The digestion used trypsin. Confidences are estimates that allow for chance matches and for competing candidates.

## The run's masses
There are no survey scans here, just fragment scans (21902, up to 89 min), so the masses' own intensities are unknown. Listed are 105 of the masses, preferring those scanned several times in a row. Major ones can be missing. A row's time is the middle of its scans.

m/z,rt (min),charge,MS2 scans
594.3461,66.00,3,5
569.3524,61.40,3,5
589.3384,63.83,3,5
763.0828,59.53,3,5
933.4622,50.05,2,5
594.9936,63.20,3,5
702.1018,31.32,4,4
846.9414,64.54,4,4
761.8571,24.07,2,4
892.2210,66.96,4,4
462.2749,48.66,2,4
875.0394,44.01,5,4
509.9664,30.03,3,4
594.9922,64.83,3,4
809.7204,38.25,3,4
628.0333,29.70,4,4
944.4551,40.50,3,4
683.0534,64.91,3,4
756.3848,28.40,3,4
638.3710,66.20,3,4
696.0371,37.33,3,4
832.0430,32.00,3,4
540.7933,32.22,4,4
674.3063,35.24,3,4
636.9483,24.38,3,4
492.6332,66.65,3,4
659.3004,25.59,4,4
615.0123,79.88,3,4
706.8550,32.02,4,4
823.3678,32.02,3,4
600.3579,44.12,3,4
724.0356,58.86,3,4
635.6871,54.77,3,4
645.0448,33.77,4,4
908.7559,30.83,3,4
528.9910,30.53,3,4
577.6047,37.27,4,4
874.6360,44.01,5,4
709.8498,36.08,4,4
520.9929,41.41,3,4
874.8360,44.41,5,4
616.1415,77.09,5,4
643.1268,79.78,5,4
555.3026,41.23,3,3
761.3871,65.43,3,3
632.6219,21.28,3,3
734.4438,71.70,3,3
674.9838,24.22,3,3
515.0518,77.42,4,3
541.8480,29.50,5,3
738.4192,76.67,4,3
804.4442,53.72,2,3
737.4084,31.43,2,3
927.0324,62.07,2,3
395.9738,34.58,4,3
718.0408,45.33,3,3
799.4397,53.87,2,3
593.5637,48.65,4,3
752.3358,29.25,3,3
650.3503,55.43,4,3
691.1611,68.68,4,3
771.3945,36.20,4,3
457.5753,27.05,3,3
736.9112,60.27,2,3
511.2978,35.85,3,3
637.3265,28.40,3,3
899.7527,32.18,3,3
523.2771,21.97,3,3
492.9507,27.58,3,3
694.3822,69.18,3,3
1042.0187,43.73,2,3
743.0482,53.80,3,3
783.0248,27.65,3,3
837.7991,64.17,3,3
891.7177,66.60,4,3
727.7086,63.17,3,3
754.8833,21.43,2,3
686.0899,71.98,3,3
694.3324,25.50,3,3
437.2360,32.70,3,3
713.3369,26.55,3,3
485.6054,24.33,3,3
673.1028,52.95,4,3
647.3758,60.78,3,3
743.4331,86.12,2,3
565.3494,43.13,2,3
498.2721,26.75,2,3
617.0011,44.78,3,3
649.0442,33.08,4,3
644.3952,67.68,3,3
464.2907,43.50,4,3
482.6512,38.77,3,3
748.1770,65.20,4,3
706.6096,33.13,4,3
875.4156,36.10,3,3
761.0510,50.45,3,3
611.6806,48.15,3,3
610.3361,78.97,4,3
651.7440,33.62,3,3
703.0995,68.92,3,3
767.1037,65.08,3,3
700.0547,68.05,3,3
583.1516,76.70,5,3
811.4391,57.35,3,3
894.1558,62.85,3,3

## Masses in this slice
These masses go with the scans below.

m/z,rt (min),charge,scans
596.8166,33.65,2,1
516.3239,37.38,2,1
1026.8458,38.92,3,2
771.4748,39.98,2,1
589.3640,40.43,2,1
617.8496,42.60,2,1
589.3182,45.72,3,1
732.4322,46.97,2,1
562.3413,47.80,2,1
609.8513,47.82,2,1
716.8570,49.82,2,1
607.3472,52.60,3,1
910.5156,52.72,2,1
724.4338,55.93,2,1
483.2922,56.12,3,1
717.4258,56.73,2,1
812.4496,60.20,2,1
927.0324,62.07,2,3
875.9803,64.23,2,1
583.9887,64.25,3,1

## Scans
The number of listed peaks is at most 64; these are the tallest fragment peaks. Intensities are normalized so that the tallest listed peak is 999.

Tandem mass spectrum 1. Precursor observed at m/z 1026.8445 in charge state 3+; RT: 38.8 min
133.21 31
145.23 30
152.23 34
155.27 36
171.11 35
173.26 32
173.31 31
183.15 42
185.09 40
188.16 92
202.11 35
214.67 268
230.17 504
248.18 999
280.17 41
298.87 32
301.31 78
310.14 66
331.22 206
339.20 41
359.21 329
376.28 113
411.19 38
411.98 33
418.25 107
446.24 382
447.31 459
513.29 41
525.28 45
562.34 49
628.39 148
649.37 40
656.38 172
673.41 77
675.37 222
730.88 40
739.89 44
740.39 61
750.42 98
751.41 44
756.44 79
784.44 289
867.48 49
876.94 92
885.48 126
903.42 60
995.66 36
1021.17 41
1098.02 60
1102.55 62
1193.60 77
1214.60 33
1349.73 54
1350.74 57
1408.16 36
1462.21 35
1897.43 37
Interpretation: unassigned

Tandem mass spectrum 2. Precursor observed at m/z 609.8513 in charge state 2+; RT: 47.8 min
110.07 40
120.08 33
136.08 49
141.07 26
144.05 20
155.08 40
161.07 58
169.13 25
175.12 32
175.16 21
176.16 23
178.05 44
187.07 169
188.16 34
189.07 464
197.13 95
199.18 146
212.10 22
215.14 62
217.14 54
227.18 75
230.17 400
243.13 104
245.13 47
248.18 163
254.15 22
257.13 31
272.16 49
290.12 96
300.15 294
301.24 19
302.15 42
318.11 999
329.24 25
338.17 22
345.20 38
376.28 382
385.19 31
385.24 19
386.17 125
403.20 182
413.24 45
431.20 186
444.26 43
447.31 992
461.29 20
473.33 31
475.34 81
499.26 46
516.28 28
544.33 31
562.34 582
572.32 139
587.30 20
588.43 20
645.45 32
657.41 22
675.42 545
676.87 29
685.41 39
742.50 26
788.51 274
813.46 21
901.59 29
Interpretation: MGEIIIDAK(tmt) - 99%
Ion assignments: 376.28 (y1); 447.31 (y2); 562.34 (y3); 675.42 (y4); 788.51 (y5); 901.59 (y6); 544.33 (y8^2); 189.07 (b2); 318.11 (b3); 431.20 (b4); 657.41 (y4-18); 161.07 (a2); 290.12 (a3); 403.20 (a4); 187.07 (internal-GE); 199.18 (internal-II-28); 215.14 (internal-EI-28); 227.18 (internal-II); 243.13 (internal-EI); 300.15 (internal-GEI); 413.24 (internal-GEII); 230.17 (tag ion)

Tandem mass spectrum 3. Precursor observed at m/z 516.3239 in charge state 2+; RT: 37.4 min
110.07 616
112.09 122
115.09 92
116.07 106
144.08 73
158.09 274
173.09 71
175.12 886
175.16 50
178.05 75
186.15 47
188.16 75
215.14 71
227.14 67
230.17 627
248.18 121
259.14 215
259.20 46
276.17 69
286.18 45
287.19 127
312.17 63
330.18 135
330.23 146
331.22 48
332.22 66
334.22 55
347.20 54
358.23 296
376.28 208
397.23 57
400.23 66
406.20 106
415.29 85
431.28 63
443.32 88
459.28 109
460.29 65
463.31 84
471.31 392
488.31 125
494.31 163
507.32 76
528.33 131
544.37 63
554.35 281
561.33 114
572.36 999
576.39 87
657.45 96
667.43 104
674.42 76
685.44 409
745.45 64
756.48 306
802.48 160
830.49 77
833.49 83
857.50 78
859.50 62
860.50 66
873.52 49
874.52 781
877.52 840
Interpretation: (tmt)-GAITIATR - 99%
Ion assignments: 175.12 (y1); 276.17 (y2); 347.20 (y3); 460.29 (y4); 561.33 (y5); 674.42 (y6); 745.45 (y7); 287.19 (b1); 358.23 (b2); 471.31 (b3); 572.36 (b4); 685.44 (b5); 756.48 (b6); 158.09 (y1-17); 259.14 (y2-17); 330.18 (y3-17); 554.35 (b4-18); 667.43 (b5-18); 259.20 (a1); 330.23 (a2); 443.32 (a3); 544.37 (a4); 657.45 (a5); 507.32 (p-18^2); 173.09 (internal-AT); 215.14 (internal-IT); 286.18 (internal-AIT); 112.09 (R-17 immonium); 230.17 (tag ion)

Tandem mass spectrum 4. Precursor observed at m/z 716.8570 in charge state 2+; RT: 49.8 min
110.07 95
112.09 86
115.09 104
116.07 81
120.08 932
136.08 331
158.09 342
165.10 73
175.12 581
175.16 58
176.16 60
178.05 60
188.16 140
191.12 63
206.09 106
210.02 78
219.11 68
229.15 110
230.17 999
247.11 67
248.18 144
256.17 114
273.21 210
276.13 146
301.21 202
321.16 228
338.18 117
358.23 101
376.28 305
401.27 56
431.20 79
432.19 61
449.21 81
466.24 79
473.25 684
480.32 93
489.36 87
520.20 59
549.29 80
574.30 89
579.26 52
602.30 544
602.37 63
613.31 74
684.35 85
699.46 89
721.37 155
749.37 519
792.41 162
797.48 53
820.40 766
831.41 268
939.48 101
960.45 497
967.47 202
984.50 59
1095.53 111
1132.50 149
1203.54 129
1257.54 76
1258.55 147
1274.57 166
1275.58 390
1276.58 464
Interpretation: (tmt)-AGDEFAFQYR - 99%
Ion assignments: 175.12 (y1); 338.18 (y2); 466.24 (y3); 613.31 (y4); 684.35 (y5); 831.41 (y6); 960.45 (y7); 1132.50 (y9); 301.21 (b1); 358.23 (b2); 473.25 (b3); 602.30 (b4); 749.37 (b5); 820.40 (b6); 967.47 (b7); 1095.53 (b8); 158.09 (y1-17); 321.16 (y2-17); 449.21 (y3-17); 273.21 (a1); 574.30 (a4); 721.37 (a5); 792.41 (a6); 939.48 (a7); 191.12 (internal-FA-28); 219.11 (internal-FA); 276.13 (internal-FQ); 112.09 (R-17 immonium); 120.08 (F immonium); 136.08 (Y immonium); 230.17 (tag ion)

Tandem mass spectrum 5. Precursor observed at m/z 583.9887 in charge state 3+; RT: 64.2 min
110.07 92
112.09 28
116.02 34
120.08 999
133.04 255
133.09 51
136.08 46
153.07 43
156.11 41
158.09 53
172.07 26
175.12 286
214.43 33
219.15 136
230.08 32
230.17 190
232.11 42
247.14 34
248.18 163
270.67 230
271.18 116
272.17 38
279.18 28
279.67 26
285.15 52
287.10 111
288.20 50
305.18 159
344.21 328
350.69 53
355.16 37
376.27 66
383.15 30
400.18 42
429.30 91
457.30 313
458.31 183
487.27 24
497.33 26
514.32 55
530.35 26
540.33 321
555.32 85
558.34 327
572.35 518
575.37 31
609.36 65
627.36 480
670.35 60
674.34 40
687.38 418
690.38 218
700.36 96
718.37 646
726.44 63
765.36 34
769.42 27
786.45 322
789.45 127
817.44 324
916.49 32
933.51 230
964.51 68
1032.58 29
Interpretation: (tmt)-NLTC(cam)VFVDNGLLR - 99%
Ion assignments: 175.12 (y1); 288.20 (y2); 458.31 (y4); 572.35 (y5); 687.38 (y6); 786.45 (y7); 933.51 (y8); 1032.58 (y9); 344.21 (b1); 457.30 (b2); 558.34 (b3); 718.37 (b4); 817.44 (b5); 964.51 (b6); 158.09 (y1-17); 271.18 (y2-17); 555.32 (y5-17); 670.35 (y6-17); 769.42 (y7-17); 916.49 (y8-17); 540.33 (b3-18); 700.36 (b4-18); 429.30 (a2); 530.35 (a3); 690.38 (a4); 789.45 (a5); 172.07 (internal-NG); 219.15 (internal-VF-28); 230.08 (internal-DN); 247.14 (internal-VF); 285.15 (internal-NGL); 287.10 (internal-DNG); 400.18 (internal-DNGL); 112.09 (R-17 immonium); 120.08 (F immonium); 133.04 (C(cam) immonium); 230.17 (tag ion)

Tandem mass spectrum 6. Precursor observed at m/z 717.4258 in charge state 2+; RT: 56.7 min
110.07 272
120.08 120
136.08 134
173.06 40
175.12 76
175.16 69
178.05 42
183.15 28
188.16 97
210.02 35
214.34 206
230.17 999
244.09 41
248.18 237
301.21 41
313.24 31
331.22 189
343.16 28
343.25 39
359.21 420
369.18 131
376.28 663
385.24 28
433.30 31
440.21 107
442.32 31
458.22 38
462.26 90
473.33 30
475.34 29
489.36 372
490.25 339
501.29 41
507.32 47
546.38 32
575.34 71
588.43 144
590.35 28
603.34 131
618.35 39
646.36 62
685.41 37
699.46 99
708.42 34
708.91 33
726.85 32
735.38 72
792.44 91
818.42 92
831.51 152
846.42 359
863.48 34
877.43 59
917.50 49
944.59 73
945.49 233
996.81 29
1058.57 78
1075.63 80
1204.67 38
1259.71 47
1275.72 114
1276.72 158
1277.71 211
Interpretation: (tmt)-EMLDQVLK(tmt) - 99%
Ion assignments: 376.28 (y1); 489.36 (y2); 588.43 (y3); 831.51 (y5); 944.59 (y6); 1075.63 (y7); 359.21 (b1); 490.25 (b2); 603.34 (b3); 846.42 (b5); 945.49 (b6); 1058.57 (b7); 699.46 (y4-17); 331.22 (a1); 462.26 (a2); 575.34 (a3); 818.42 (a5); 917.50 (a6); 708.42 (p-18^2); 708.91 (p-17^2); 244.09 (internal-DQ); 343.16 (internal-DQV); 230.17 (tag ion)

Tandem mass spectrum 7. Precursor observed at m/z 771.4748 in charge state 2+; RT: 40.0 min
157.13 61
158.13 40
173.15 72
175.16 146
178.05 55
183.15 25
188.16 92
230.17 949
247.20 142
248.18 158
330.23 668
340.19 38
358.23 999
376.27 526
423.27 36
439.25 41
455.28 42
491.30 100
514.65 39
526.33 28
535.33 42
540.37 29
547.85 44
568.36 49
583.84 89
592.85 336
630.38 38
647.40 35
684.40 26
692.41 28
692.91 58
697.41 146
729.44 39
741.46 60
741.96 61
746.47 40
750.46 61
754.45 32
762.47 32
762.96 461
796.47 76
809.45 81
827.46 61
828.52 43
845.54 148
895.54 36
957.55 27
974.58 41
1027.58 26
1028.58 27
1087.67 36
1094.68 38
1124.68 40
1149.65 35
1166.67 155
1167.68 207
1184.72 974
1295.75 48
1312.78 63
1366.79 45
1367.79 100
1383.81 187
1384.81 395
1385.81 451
Interpretation: (tmt)-QPLEVVRDK(tmt) - 99%
Ion assignments: 376.27 (y1); 491.30 (y2); 647.40 (y3); 746.47 (y4); 845.54 (y5); 423.27 (y5^2); 974.58 (y6); 1087.67 (y7); 1184.72 (y8); 358.23 (b1); 455.28 (b2); 568.36 (b3); 697.41 (b4); 796.47 (b5); 895.54 (b6); 526.33 (b7^2); 1166.67 (b8); 583.84 (b8^2); 630.38 (y3-17); 729.44 (y4-17); 957.55 (y6-17); 535.33 (y7-18^2); 1167.68 (y8-17); 1149.65 (b8-17); 330.23 (a1); 540.37 (a3); 762.47 (p-18^2); 762.96 (p-17^2); 340.19 (internal-PLE); 439.25 (internal-PLEV); 230.17 (tag ion)

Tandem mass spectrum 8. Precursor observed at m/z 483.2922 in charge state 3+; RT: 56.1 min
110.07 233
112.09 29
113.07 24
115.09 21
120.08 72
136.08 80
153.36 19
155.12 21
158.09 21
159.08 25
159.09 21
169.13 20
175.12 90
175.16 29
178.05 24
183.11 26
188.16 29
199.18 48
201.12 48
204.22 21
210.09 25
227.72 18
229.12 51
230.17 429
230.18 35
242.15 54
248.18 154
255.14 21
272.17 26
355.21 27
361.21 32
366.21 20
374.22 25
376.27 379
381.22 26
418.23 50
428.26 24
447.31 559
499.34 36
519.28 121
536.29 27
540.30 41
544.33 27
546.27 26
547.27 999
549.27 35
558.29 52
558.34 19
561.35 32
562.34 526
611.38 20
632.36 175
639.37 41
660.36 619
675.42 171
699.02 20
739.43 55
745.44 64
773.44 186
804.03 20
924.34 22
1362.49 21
Compared with scan 2, the neutral mass is about 229.17 Da heavier. Shared peaks include that scan's y1, y2, y3, y4 and y8^2. Shifted by that mass: that scan's b2 to 418.23, b3 to 547.27, b4 to 660.36.
Interpretation: (tmt)-MGEIIIDAK(tmt) - 99%
Ion assignments: 376.27 (y1); 447.31 (y2); 562.34 (y3); 675.42 (y4); 544.33 (y8^2); 361.21 (b1); 418.23 (b2); 547.27 (b3); 660.36 (b4); 773.44 (b5); 519.28 (a3); 632.36 (a4); 745.44 (a5); 201.12 (internal-ID-28); 229.12 (internal-ID); 230.17 (tag ion)

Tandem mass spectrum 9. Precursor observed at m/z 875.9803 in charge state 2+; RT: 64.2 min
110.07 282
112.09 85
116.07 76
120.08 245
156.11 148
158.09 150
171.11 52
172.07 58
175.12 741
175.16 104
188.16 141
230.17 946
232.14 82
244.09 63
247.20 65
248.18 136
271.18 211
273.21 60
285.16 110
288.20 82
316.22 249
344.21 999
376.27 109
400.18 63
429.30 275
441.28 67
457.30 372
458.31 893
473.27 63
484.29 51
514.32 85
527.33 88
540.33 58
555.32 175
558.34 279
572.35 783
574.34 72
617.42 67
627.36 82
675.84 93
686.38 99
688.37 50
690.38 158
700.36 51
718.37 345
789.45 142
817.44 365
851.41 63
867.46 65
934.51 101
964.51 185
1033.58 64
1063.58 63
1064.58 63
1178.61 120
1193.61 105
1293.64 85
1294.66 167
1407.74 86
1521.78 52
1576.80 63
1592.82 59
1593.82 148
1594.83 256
Against scan 5, the neutral mass is about 1.00 Da heavier. Recurring here: that scan's b2, b3, b4, b5, b6, y1, y2 and y4.
Interpretation: (tmt)-NLTC(cam)VFVDN(deam)GLLR - 85% / (tmt)-NLTC(cam)VFVDNGLLR picked at isotope +1 - 5%
Either deamidation, or the instrument picked a heavier isotope.
Ion assignments (top candidate): 175.12 (y1); 288.20 (y2); 458.31 (y4); 1407.74 (y12); 344.21 (b1); 457.30 (b2); 558.34 (b3); 718.37 (b4); 817.44 (b5); 964.51 (b6); 1063.58 (b7); 1178.61 (b8); 1293.64 (b9); 158.09 (y1-17); 271.18 (y2-17); 441.28 (y4-17); 540.33 (b3-18); 700.36 (b4-18); 316.22 (a1); 429.30 (a2); 690.38 (a4); 789.45 (a5); 867.46 (p-17^2); 171.11 (internal-GL); 112.09 (R-17 immonium); 120.08 (F immonium); 230.17 (tag ion); 1064.58 (b7 iso1)

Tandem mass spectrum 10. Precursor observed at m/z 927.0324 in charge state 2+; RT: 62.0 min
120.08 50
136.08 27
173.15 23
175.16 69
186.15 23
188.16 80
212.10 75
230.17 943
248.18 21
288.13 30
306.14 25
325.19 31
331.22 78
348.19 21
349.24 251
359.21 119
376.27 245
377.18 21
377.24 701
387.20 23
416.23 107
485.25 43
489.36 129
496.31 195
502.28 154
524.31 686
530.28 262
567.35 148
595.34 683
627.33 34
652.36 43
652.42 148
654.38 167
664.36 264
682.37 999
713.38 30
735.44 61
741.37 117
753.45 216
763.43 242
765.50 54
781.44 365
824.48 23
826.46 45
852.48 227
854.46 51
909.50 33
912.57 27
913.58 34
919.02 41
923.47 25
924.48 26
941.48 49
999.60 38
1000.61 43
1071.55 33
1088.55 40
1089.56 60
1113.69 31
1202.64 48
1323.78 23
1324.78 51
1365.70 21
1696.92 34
Interpretation: (tmt)-EGNPNLSFIYLK(tmt) - 99%
Ion assignments: 376.27 (y1); 489.36 (y2); 652.42 (y3); 765.50 (y4); 912.57 (y5); 999.60 (y6); 1323.78 (y9); 359.21 (b1); 416.23 (b2); 530.28 (b3); 627.33 (b4); 741.37 (b5); 854.46 (b6); 941.48 (b7); 1088.55 (b8); 923.47 (b7-18); 331.22 (a1); 502.28 (a3); 713.38 (a5); 826.46 (a6); 325.19 (internal-PNL); 348.19 (internal-LSF); 120.08 (F immonium); 136.08 (Y immonium); 230.17 (tag ion); 924.48 (b7-18 iso1); 1000.61 (y6 iso1)

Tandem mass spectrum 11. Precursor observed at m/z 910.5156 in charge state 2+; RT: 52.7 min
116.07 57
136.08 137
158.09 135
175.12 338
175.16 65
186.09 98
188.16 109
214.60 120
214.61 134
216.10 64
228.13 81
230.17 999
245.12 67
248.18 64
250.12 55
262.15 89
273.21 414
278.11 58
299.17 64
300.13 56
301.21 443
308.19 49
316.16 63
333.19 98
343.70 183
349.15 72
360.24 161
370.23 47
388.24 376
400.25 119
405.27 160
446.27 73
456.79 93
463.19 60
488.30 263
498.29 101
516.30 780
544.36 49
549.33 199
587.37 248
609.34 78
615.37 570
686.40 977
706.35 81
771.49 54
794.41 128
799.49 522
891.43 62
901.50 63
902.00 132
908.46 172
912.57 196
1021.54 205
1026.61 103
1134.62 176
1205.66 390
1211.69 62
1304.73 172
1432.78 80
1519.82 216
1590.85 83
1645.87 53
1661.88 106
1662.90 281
Interpretation: (tmt)-ASQVAILNANYIASR - 99%
Ion assignments: 175.12 (y1); 262.15 (y2); 333.19 (y3); 446.27 (y4); 609.34 (y5); 794.41 (y7); 908.46 (y8); 1021.54 (y9); 1134.62 (y10); 1205.66 (y11); 1304.73 (y12); 1432.78 (y13); 1519.82 (y14); 301.21 (b1); 388.24 (b2); 516.30 (b3); 615.37 (b4); 686.40 (b5); 799.49 (b6); 912.57 (b7); 1026.61 (b8); 1211.69 (b10); 158.09 (y1-17); 245.12 (y2-17); 316.16 (y3-17); 706.35 (y6-17); 891.43 (y8-17); 370.23 (b2-18); 498.29 (b3-18); 273.21 (a1); 360.24 (a2); 488.30 (a3); 587.37 (a4); 771.49 (a6); 901.50 (p-18^2); 902.00 (p-17^2); 186.09 (internal-NA); 216.10 (internal-SQ); 228.13 (internal-QV); 250.12 (internal-NY-28); 278.11 (internal-NY); 299.17 (internal-QVA); 300.13 (internal-NAN); 349.15 (internal-ANY); 463.19 (internal-NANY); 136.08 (Y immonium); 230.17 (tag ion)

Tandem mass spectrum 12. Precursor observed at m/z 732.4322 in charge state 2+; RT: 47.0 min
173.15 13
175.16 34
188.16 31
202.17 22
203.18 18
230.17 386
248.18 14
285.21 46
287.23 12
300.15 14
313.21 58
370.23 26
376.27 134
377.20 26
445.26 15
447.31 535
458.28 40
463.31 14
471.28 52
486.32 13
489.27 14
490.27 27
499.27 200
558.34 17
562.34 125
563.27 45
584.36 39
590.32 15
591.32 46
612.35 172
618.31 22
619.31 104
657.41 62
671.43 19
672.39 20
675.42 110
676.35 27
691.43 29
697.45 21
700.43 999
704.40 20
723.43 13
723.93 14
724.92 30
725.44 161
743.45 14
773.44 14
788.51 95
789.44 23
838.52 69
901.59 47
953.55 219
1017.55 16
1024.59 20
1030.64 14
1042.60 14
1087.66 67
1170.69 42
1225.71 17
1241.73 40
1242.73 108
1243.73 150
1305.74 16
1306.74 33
Compared with scan 8, the neutral mass is about 16.00 Da heavier. Recurring here: scan 8's y1, y2, y3 and y4. Shifted by that mass: that scan's b1 to 377.20, b3 to 563.27, b4 to 676.35, b5 to 789.44.
Interpretation: (tmt)-M(ox)GEIIIDAK(tmt) - 99%
Ion assignments: 376.27 (y1); 447.31 (y2); 562.34 (y3); 675.42 (y4); 788.51 (y5); 901.59 (y6); 1030.64 (y7); 1087.66 (y8); 377.20 (b1); 563.27 (b3); 676.35 (b4); 789.44 (b5); 1017.55 (b7); 657.41 (y4-18); 370.23 (b2-64); 499.27 (b3-64); 612.35 (b4-64); 725.44 (b5-64); 838.52 (b6-64); 953.55 (b7-64); 1024.59 (b8-64); 700.43 (p-64^2); 723.43 (p-18^2); 300.15 (internal-GEI); 230.17 (tag ion); 723.93 (p-18^2 iso1)

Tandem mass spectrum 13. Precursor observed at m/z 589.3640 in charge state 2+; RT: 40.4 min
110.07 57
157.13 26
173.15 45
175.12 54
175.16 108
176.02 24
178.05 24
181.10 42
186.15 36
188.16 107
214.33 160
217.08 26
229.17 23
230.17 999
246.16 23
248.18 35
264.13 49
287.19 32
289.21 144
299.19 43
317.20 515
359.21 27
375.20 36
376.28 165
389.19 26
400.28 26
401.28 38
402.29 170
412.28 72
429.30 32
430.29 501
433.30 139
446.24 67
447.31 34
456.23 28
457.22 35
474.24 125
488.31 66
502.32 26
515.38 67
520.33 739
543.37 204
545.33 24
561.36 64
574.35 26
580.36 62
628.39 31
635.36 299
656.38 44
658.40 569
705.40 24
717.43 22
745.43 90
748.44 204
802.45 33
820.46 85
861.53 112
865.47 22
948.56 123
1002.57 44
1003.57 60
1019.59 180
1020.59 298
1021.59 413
Interpretation: (tmt)-SLIDSGK(tmt) - 99%
Ion assignments: 376.28 (y1); 433.30 (y2); 520.33 (y3); 635.36 (y4); 748.44 (y5); 861.53 (y6); 317.20 (b1); 430.29 (b2); 543.37 (b3); 658.40 (b4); 745.43 (b5); 802.45 (b6); 502.32 (y3-18); 412.28 (b2-18); 289.21 (a1); 402.29 (a2); 515.38 (a3); 717.43 (a5); 580.36 (p-18^2); 230.17 (tag ion)

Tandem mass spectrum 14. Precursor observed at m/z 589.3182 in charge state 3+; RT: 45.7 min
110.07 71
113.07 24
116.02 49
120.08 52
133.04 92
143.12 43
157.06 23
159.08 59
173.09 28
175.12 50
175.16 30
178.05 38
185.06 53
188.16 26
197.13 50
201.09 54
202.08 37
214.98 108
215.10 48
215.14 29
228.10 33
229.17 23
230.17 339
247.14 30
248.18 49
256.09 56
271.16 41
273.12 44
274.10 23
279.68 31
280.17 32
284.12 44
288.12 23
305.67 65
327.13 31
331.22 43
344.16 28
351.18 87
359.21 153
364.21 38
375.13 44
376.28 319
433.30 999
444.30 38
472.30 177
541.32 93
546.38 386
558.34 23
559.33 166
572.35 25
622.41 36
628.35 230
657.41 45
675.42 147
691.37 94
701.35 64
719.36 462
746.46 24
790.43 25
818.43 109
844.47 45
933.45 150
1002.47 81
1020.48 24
Interpretation: (tmt)-EISC(cam)VDSAELGK(tmt) - 99%
Ion assignments: 376.28 (y1); 433.30 (y2); 546.38 (y3); 675.42 (y4); 746.46 (y5); 359.21 (b1); 472.30 (b2); 559.33 (b3); 719.36 (b4); 818.43 (b5); 933.45 (b6); 1020.48 (b7); 657.41 (y4-18); 541.32 (b3-18); 701.35 (b4-18); 1002.47 (b7-18); 331.22 (a1); 444.30 (a2); 691.37 (a4); 790.43 (a5); 159.08 (internal-SA); 173.09 (internal-AE-28); 201.09 (internal-AE); 215.10 (internal-VD); 256.09 (internal-DSA-18); 274.10 (internal-DSA); 288.12 (internal-SAE); 375.13 (internal-C(cam)VD); 133.04 (C(cam) immonium); 230.17 (tag ion)

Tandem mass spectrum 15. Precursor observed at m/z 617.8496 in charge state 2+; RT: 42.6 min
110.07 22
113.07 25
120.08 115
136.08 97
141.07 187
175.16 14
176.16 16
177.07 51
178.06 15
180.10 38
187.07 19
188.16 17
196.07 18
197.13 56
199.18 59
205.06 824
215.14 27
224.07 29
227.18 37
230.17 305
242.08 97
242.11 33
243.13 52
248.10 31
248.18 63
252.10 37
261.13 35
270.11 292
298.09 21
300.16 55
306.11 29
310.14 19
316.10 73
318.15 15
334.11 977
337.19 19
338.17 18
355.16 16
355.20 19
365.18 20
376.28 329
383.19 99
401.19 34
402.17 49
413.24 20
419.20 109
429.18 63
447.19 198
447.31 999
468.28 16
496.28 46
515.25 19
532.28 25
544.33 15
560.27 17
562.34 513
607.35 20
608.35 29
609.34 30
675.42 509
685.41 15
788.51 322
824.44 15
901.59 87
Relative to scan 12, this peptide measures about 229.17 Da lighter. Shared peaks include scan 12's y1, y2, y3, y4, y5 and y6. Moved by the same mass: that scan's b3 to 334.11, b4 to 447.19, b5 to 560.27.
Interpretation: M(ox)GEIIIDAK(tmt) - 99%
Ion assignments: 376.28 (y1); 447.31 (y2); 562.34 (y3); 675.42 (y4); 788.51 (y5); 901.59 (y6); 544.33 (y8^2); 205.06 (b2); 334.11 (b3); 447.19 (b4); 560.27 (b5); 141.07 (b2-64); 270.11 (b3-64); 316.10 (b3-18); 383.19 (b4-64); 429.18 (b4-18); 496.28 (b5-64); 177.07 (a2); 306.11 (a3); 419.20 (a4); 532.28 (a5); 187.07 (internal-GE); 199.18 (internal-II-28); 215.14 (internal-EI-28); 227.18 (internal-II); 243.13 (internal-EI); 300.16 (internal-GEI); 413.24 (internal-GEII); 230.17 (tag ion)

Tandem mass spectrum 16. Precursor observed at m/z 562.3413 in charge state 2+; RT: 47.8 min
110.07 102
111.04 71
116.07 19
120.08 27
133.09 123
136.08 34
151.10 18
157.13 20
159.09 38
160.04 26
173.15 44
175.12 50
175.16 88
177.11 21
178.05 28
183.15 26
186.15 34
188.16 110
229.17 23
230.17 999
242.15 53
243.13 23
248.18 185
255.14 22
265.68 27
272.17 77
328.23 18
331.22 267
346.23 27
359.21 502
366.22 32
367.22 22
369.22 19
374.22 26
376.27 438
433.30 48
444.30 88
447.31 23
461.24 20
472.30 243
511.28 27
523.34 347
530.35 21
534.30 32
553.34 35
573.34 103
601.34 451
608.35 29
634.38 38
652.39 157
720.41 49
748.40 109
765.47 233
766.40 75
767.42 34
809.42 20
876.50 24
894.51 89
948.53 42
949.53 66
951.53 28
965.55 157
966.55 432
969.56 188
Interpretation: none found

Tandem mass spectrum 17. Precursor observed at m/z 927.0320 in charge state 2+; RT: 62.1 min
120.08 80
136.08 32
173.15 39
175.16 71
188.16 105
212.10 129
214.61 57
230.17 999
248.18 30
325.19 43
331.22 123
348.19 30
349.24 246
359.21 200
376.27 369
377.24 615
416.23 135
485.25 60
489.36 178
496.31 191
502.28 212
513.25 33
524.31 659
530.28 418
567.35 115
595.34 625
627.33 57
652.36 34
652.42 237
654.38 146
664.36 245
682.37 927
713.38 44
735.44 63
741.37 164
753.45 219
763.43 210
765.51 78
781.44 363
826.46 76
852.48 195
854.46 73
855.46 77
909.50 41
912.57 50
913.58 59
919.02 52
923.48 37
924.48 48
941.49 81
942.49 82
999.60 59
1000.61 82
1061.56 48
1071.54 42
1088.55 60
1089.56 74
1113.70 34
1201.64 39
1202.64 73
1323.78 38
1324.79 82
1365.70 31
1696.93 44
The same precursor as scan 10 and at about the same time. The peaks in common include that scan's b8, y1, y2, y3, y4, y5, y6 and y9.
Interpretation: (tmt)-EGNPNLSFIYLK(tmt) - 99%
Ion assignments: 376.27 (y1); 489.36 (y2); 652.42 (y3); 765.51 (y4); 912.57 (y5); 999.60 (y6); 1323.78 (y9); 359.21 (b1); 416.23 (b2); 530.28 (b3); 627.33 (b4); 741.37 (b5); 854.46 (b6); 941.49 (b7); 1088.55 (b8); 1201.64 (b9); 513.25 (b3-17); 923.48 (b7-18); 331.22 (a1); 502.28 (a3); 713.38 (a5); 826.46 (a6); 325.19 (internal-PNL); 348.19 (internal-LSF); 120.08 (F immonium); 136.08 (Y immonium); 230.17 (tag ion); 855.46 (b6 iso1); 942.49 (b7 iso1); 1089.56 (b8 iso1)

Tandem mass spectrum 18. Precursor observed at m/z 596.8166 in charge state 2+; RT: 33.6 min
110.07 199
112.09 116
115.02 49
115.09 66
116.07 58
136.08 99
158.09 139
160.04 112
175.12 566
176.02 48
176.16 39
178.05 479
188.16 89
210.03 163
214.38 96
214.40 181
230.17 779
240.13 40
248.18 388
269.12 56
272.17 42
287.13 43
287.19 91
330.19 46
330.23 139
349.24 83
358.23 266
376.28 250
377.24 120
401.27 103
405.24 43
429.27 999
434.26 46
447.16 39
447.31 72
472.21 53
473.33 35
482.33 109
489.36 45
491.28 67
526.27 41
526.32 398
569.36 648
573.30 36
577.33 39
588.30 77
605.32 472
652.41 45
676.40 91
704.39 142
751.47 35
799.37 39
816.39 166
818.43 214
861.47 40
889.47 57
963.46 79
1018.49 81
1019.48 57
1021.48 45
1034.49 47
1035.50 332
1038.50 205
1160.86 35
Interpretation: (tmt)-FGGNVNAER - 99%
Ion assignments: 175.12 (y1); 588.30 (y5); 816.39 (y8); 377.24 (b1); 434.26 (b2); 491.28 (b3); 605.32 (b4); 704.39 (b5); 818.43 (b6); 889.47 (b7); 158.09 (y1-17); 287.13 (y2-17); 472.21 (y4-17); 799.37 (y8-17); 349.24 (a1); 577.33 (a4); 676.40 (a5); 861.47 (a7); 112.09 (R-17 immonium); 230.17 (tag ion)

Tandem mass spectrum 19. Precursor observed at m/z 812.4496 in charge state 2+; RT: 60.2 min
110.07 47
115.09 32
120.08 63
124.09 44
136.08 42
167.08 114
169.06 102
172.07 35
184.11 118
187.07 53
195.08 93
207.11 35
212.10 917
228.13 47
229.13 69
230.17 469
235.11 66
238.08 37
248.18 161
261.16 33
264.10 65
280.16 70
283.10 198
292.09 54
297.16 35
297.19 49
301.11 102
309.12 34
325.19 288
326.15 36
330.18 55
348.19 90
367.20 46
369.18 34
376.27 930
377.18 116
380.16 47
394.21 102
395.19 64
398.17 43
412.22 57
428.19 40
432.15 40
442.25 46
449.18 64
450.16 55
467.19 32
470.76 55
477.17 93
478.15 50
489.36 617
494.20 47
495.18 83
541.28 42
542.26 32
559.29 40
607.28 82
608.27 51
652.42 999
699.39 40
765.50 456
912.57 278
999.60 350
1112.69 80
Compared with scan 17, this peptide measures about 229.16 Da lighter. The peaks in common include that scan's y1, y2, y3, y4, y5 and y6. Shifted by that mass: scan 17's b2 to 187.07, b3 to 301.11, b4 to 398.17.
Interpretation: EGNPNLSFIYLK(tmt) - 99%
Ion assignments: 376.27 (y1); 489.36 (y2); 652.42 (y3); 765.50 (y4); 912.57 (y5); 999.60 (y6); 1112.69 (y7); 187.07 (b2); 301.11 (b3); 398.17 (b4); 169.06 (b2-18); 283.10 (b3-18); 380.16 (b4-18); 494.20 (b5-18); 495.18 (b5-17); 607.28 (b6-18); 608.27 (b6-17); 172.07 (internal-GN); 184.11 (internal-NP-28); 207.11 (internal-SF-28); 212.10 (internal-NP); 228.13 (internal-NL); 235.11 (internal-SF); 261.16 (internal-FI); 325.19 (internal-PNL); 326.15 (internal-NPN); 330.18 (internal-LSF-18); 348.19 (internal-LSF); 412.22 (internal-PNLS); 559.29 (internal-PNLSF); 120.08 (F immonium); 136.08 (Y immonium); 230.17 (tag ion)

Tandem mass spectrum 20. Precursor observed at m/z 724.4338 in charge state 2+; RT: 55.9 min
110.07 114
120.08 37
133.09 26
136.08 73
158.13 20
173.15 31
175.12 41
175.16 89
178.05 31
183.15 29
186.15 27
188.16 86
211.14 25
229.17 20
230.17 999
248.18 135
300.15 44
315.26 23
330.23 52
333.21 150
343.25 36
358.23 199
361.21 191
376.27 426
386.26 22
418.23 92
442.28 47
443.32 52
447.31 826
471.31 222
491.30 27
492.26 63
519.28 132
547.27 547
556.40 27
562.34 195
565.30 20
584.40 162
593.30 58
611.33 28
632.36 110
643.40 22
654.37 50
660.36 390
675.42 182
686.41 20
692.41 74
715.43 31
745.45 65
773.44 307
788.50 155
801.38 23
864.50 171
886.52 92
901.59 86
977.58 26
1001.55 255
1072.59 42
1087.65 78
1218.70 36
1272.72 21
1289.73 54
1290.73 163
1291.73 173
Same neutral mass as scan 8, at another charge and at about the same time. Recurring here: that scan's b2, b3, b4, b5, y1, y2, y3 and y4.
Interpretation: (tmt)-MGEIIIDAK(tmt) - 99%
Ion assignments: 376.27 (y1); 447.31 (y2); 562.34 (y3); 675.42 (y4); 788.50 (y5); 901.59 (y6); 1087.65 (y8); 361.21 (b1); 418.23 (b2); 547.27 (b3); 660.36 (b4); 773.44 (b5); 886.52 (b6); 1001.55 (b7); 1072.59 (b8); 333.21 (a1); 519.28 (a3); 632.36 (a4); 745.45 (a5); 715.43 (p-18^2); 300.15 (internal-GEI); 230.17 (tag ion)

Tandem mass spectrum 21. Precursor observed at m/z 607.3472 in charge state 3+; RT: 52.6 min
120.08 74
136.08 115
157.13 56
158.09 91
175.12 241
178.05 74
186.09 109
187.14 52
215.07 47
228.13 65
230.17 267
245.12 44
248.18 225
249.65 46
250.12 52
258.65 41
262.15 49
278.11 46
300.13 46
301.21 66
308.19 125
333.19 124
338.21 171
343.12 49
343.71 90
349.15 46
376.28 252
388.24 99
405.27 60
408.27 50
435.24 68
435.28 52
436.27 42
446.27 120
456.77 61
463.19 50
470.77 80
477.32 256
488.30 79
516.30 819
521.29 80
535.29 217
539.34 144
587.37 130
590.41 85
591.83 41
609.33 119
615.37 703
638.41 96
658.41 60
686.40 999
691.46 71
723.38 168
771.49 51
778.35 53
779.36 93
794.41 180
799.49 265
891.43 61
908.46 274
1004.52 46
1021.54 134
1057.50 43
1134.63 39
The same neutral mass as scan 11, in a different charge state and at about the same time. Recurring here: scan 11's y2, y3, y4, y5, y7, y8, y9 and y10.
Interpretation: (tmt)-ASQVAILNANYIASR - 99%
Ion assignments: 175.12 (y1); 262.15 (y2); 333.19 (y3); 446.27 (y4); 609.33 (y5); 723.38 (y6); 794.41 (y7); 908.46 (y8); 1021.54 (y9); 1134.63 (y10); 301.21 (b1); 388.24 (b2); 516.30 (b3); 615.37 (b4); 686.40 (b5); 799.49 (b6); 158.09 (y1-17); 245.12 (y2-17); 891.43 (y8-17); 1004.52 (y9-17); 488.30 (a3); 587.37 (a4); 658.41 (a5); 771.49 (a6); 186.09 (internal-NA); 228.13 (internal-QV); 250.12 (internal-NY-28); 278.11 (internal-NY); 300.13 (internal-NAN); 349.15 (internal-ANY); 463.19 (internal-NANY); 136.08 (Y immonium); 230.17 (tag ion)

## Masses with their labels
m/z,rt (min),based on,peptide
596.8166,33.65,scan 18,(tmt)-FGGNVNAER
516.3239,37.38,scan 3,(tmt)-GAITIATR
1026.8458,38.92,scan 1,no label
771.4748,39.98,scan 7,(tmt)-QPLEVVRDK(tmt)
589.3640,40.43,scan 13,(tmt)-SLIDSGK(tmt)
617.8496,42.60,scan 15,M(ox)GEIIIDAK(tmt)
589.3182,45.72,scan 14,(tmt)-EISC(cam)VDSAELGK(tmt)
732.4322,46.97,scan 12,(tmt)-M(ox)GEIIIDAK(tmt)
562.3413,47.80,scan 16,no label
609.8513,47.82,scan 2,MGEIIIDAK(tmt)
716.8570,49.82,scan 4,(tmt)-AGDEFAFQYR
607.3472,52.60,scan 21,(tmt)-ASQVAILNANYIASR
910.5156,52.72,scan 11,(tmt)-ASQVAILNANYIASR
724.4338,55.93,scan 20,(tmt)-MGEIIIDAK(tmt)
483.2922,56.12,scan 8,(tmt)-MGEIIIDAK(tmt)
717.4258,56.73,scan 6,(tmt)-EMLDQVLK(tmt)
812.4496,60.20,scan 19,EGNPNLSFIYLK(tmt)
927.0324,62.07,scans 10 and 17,(tmt)-EGNPNLSFIYLK(tmt)
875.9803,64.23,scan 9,(tmt)-NLTC(cam)VFVDN(deam)GLLR
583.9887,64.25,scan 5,(tmt)-NLTC(cam)VFVDNGLLR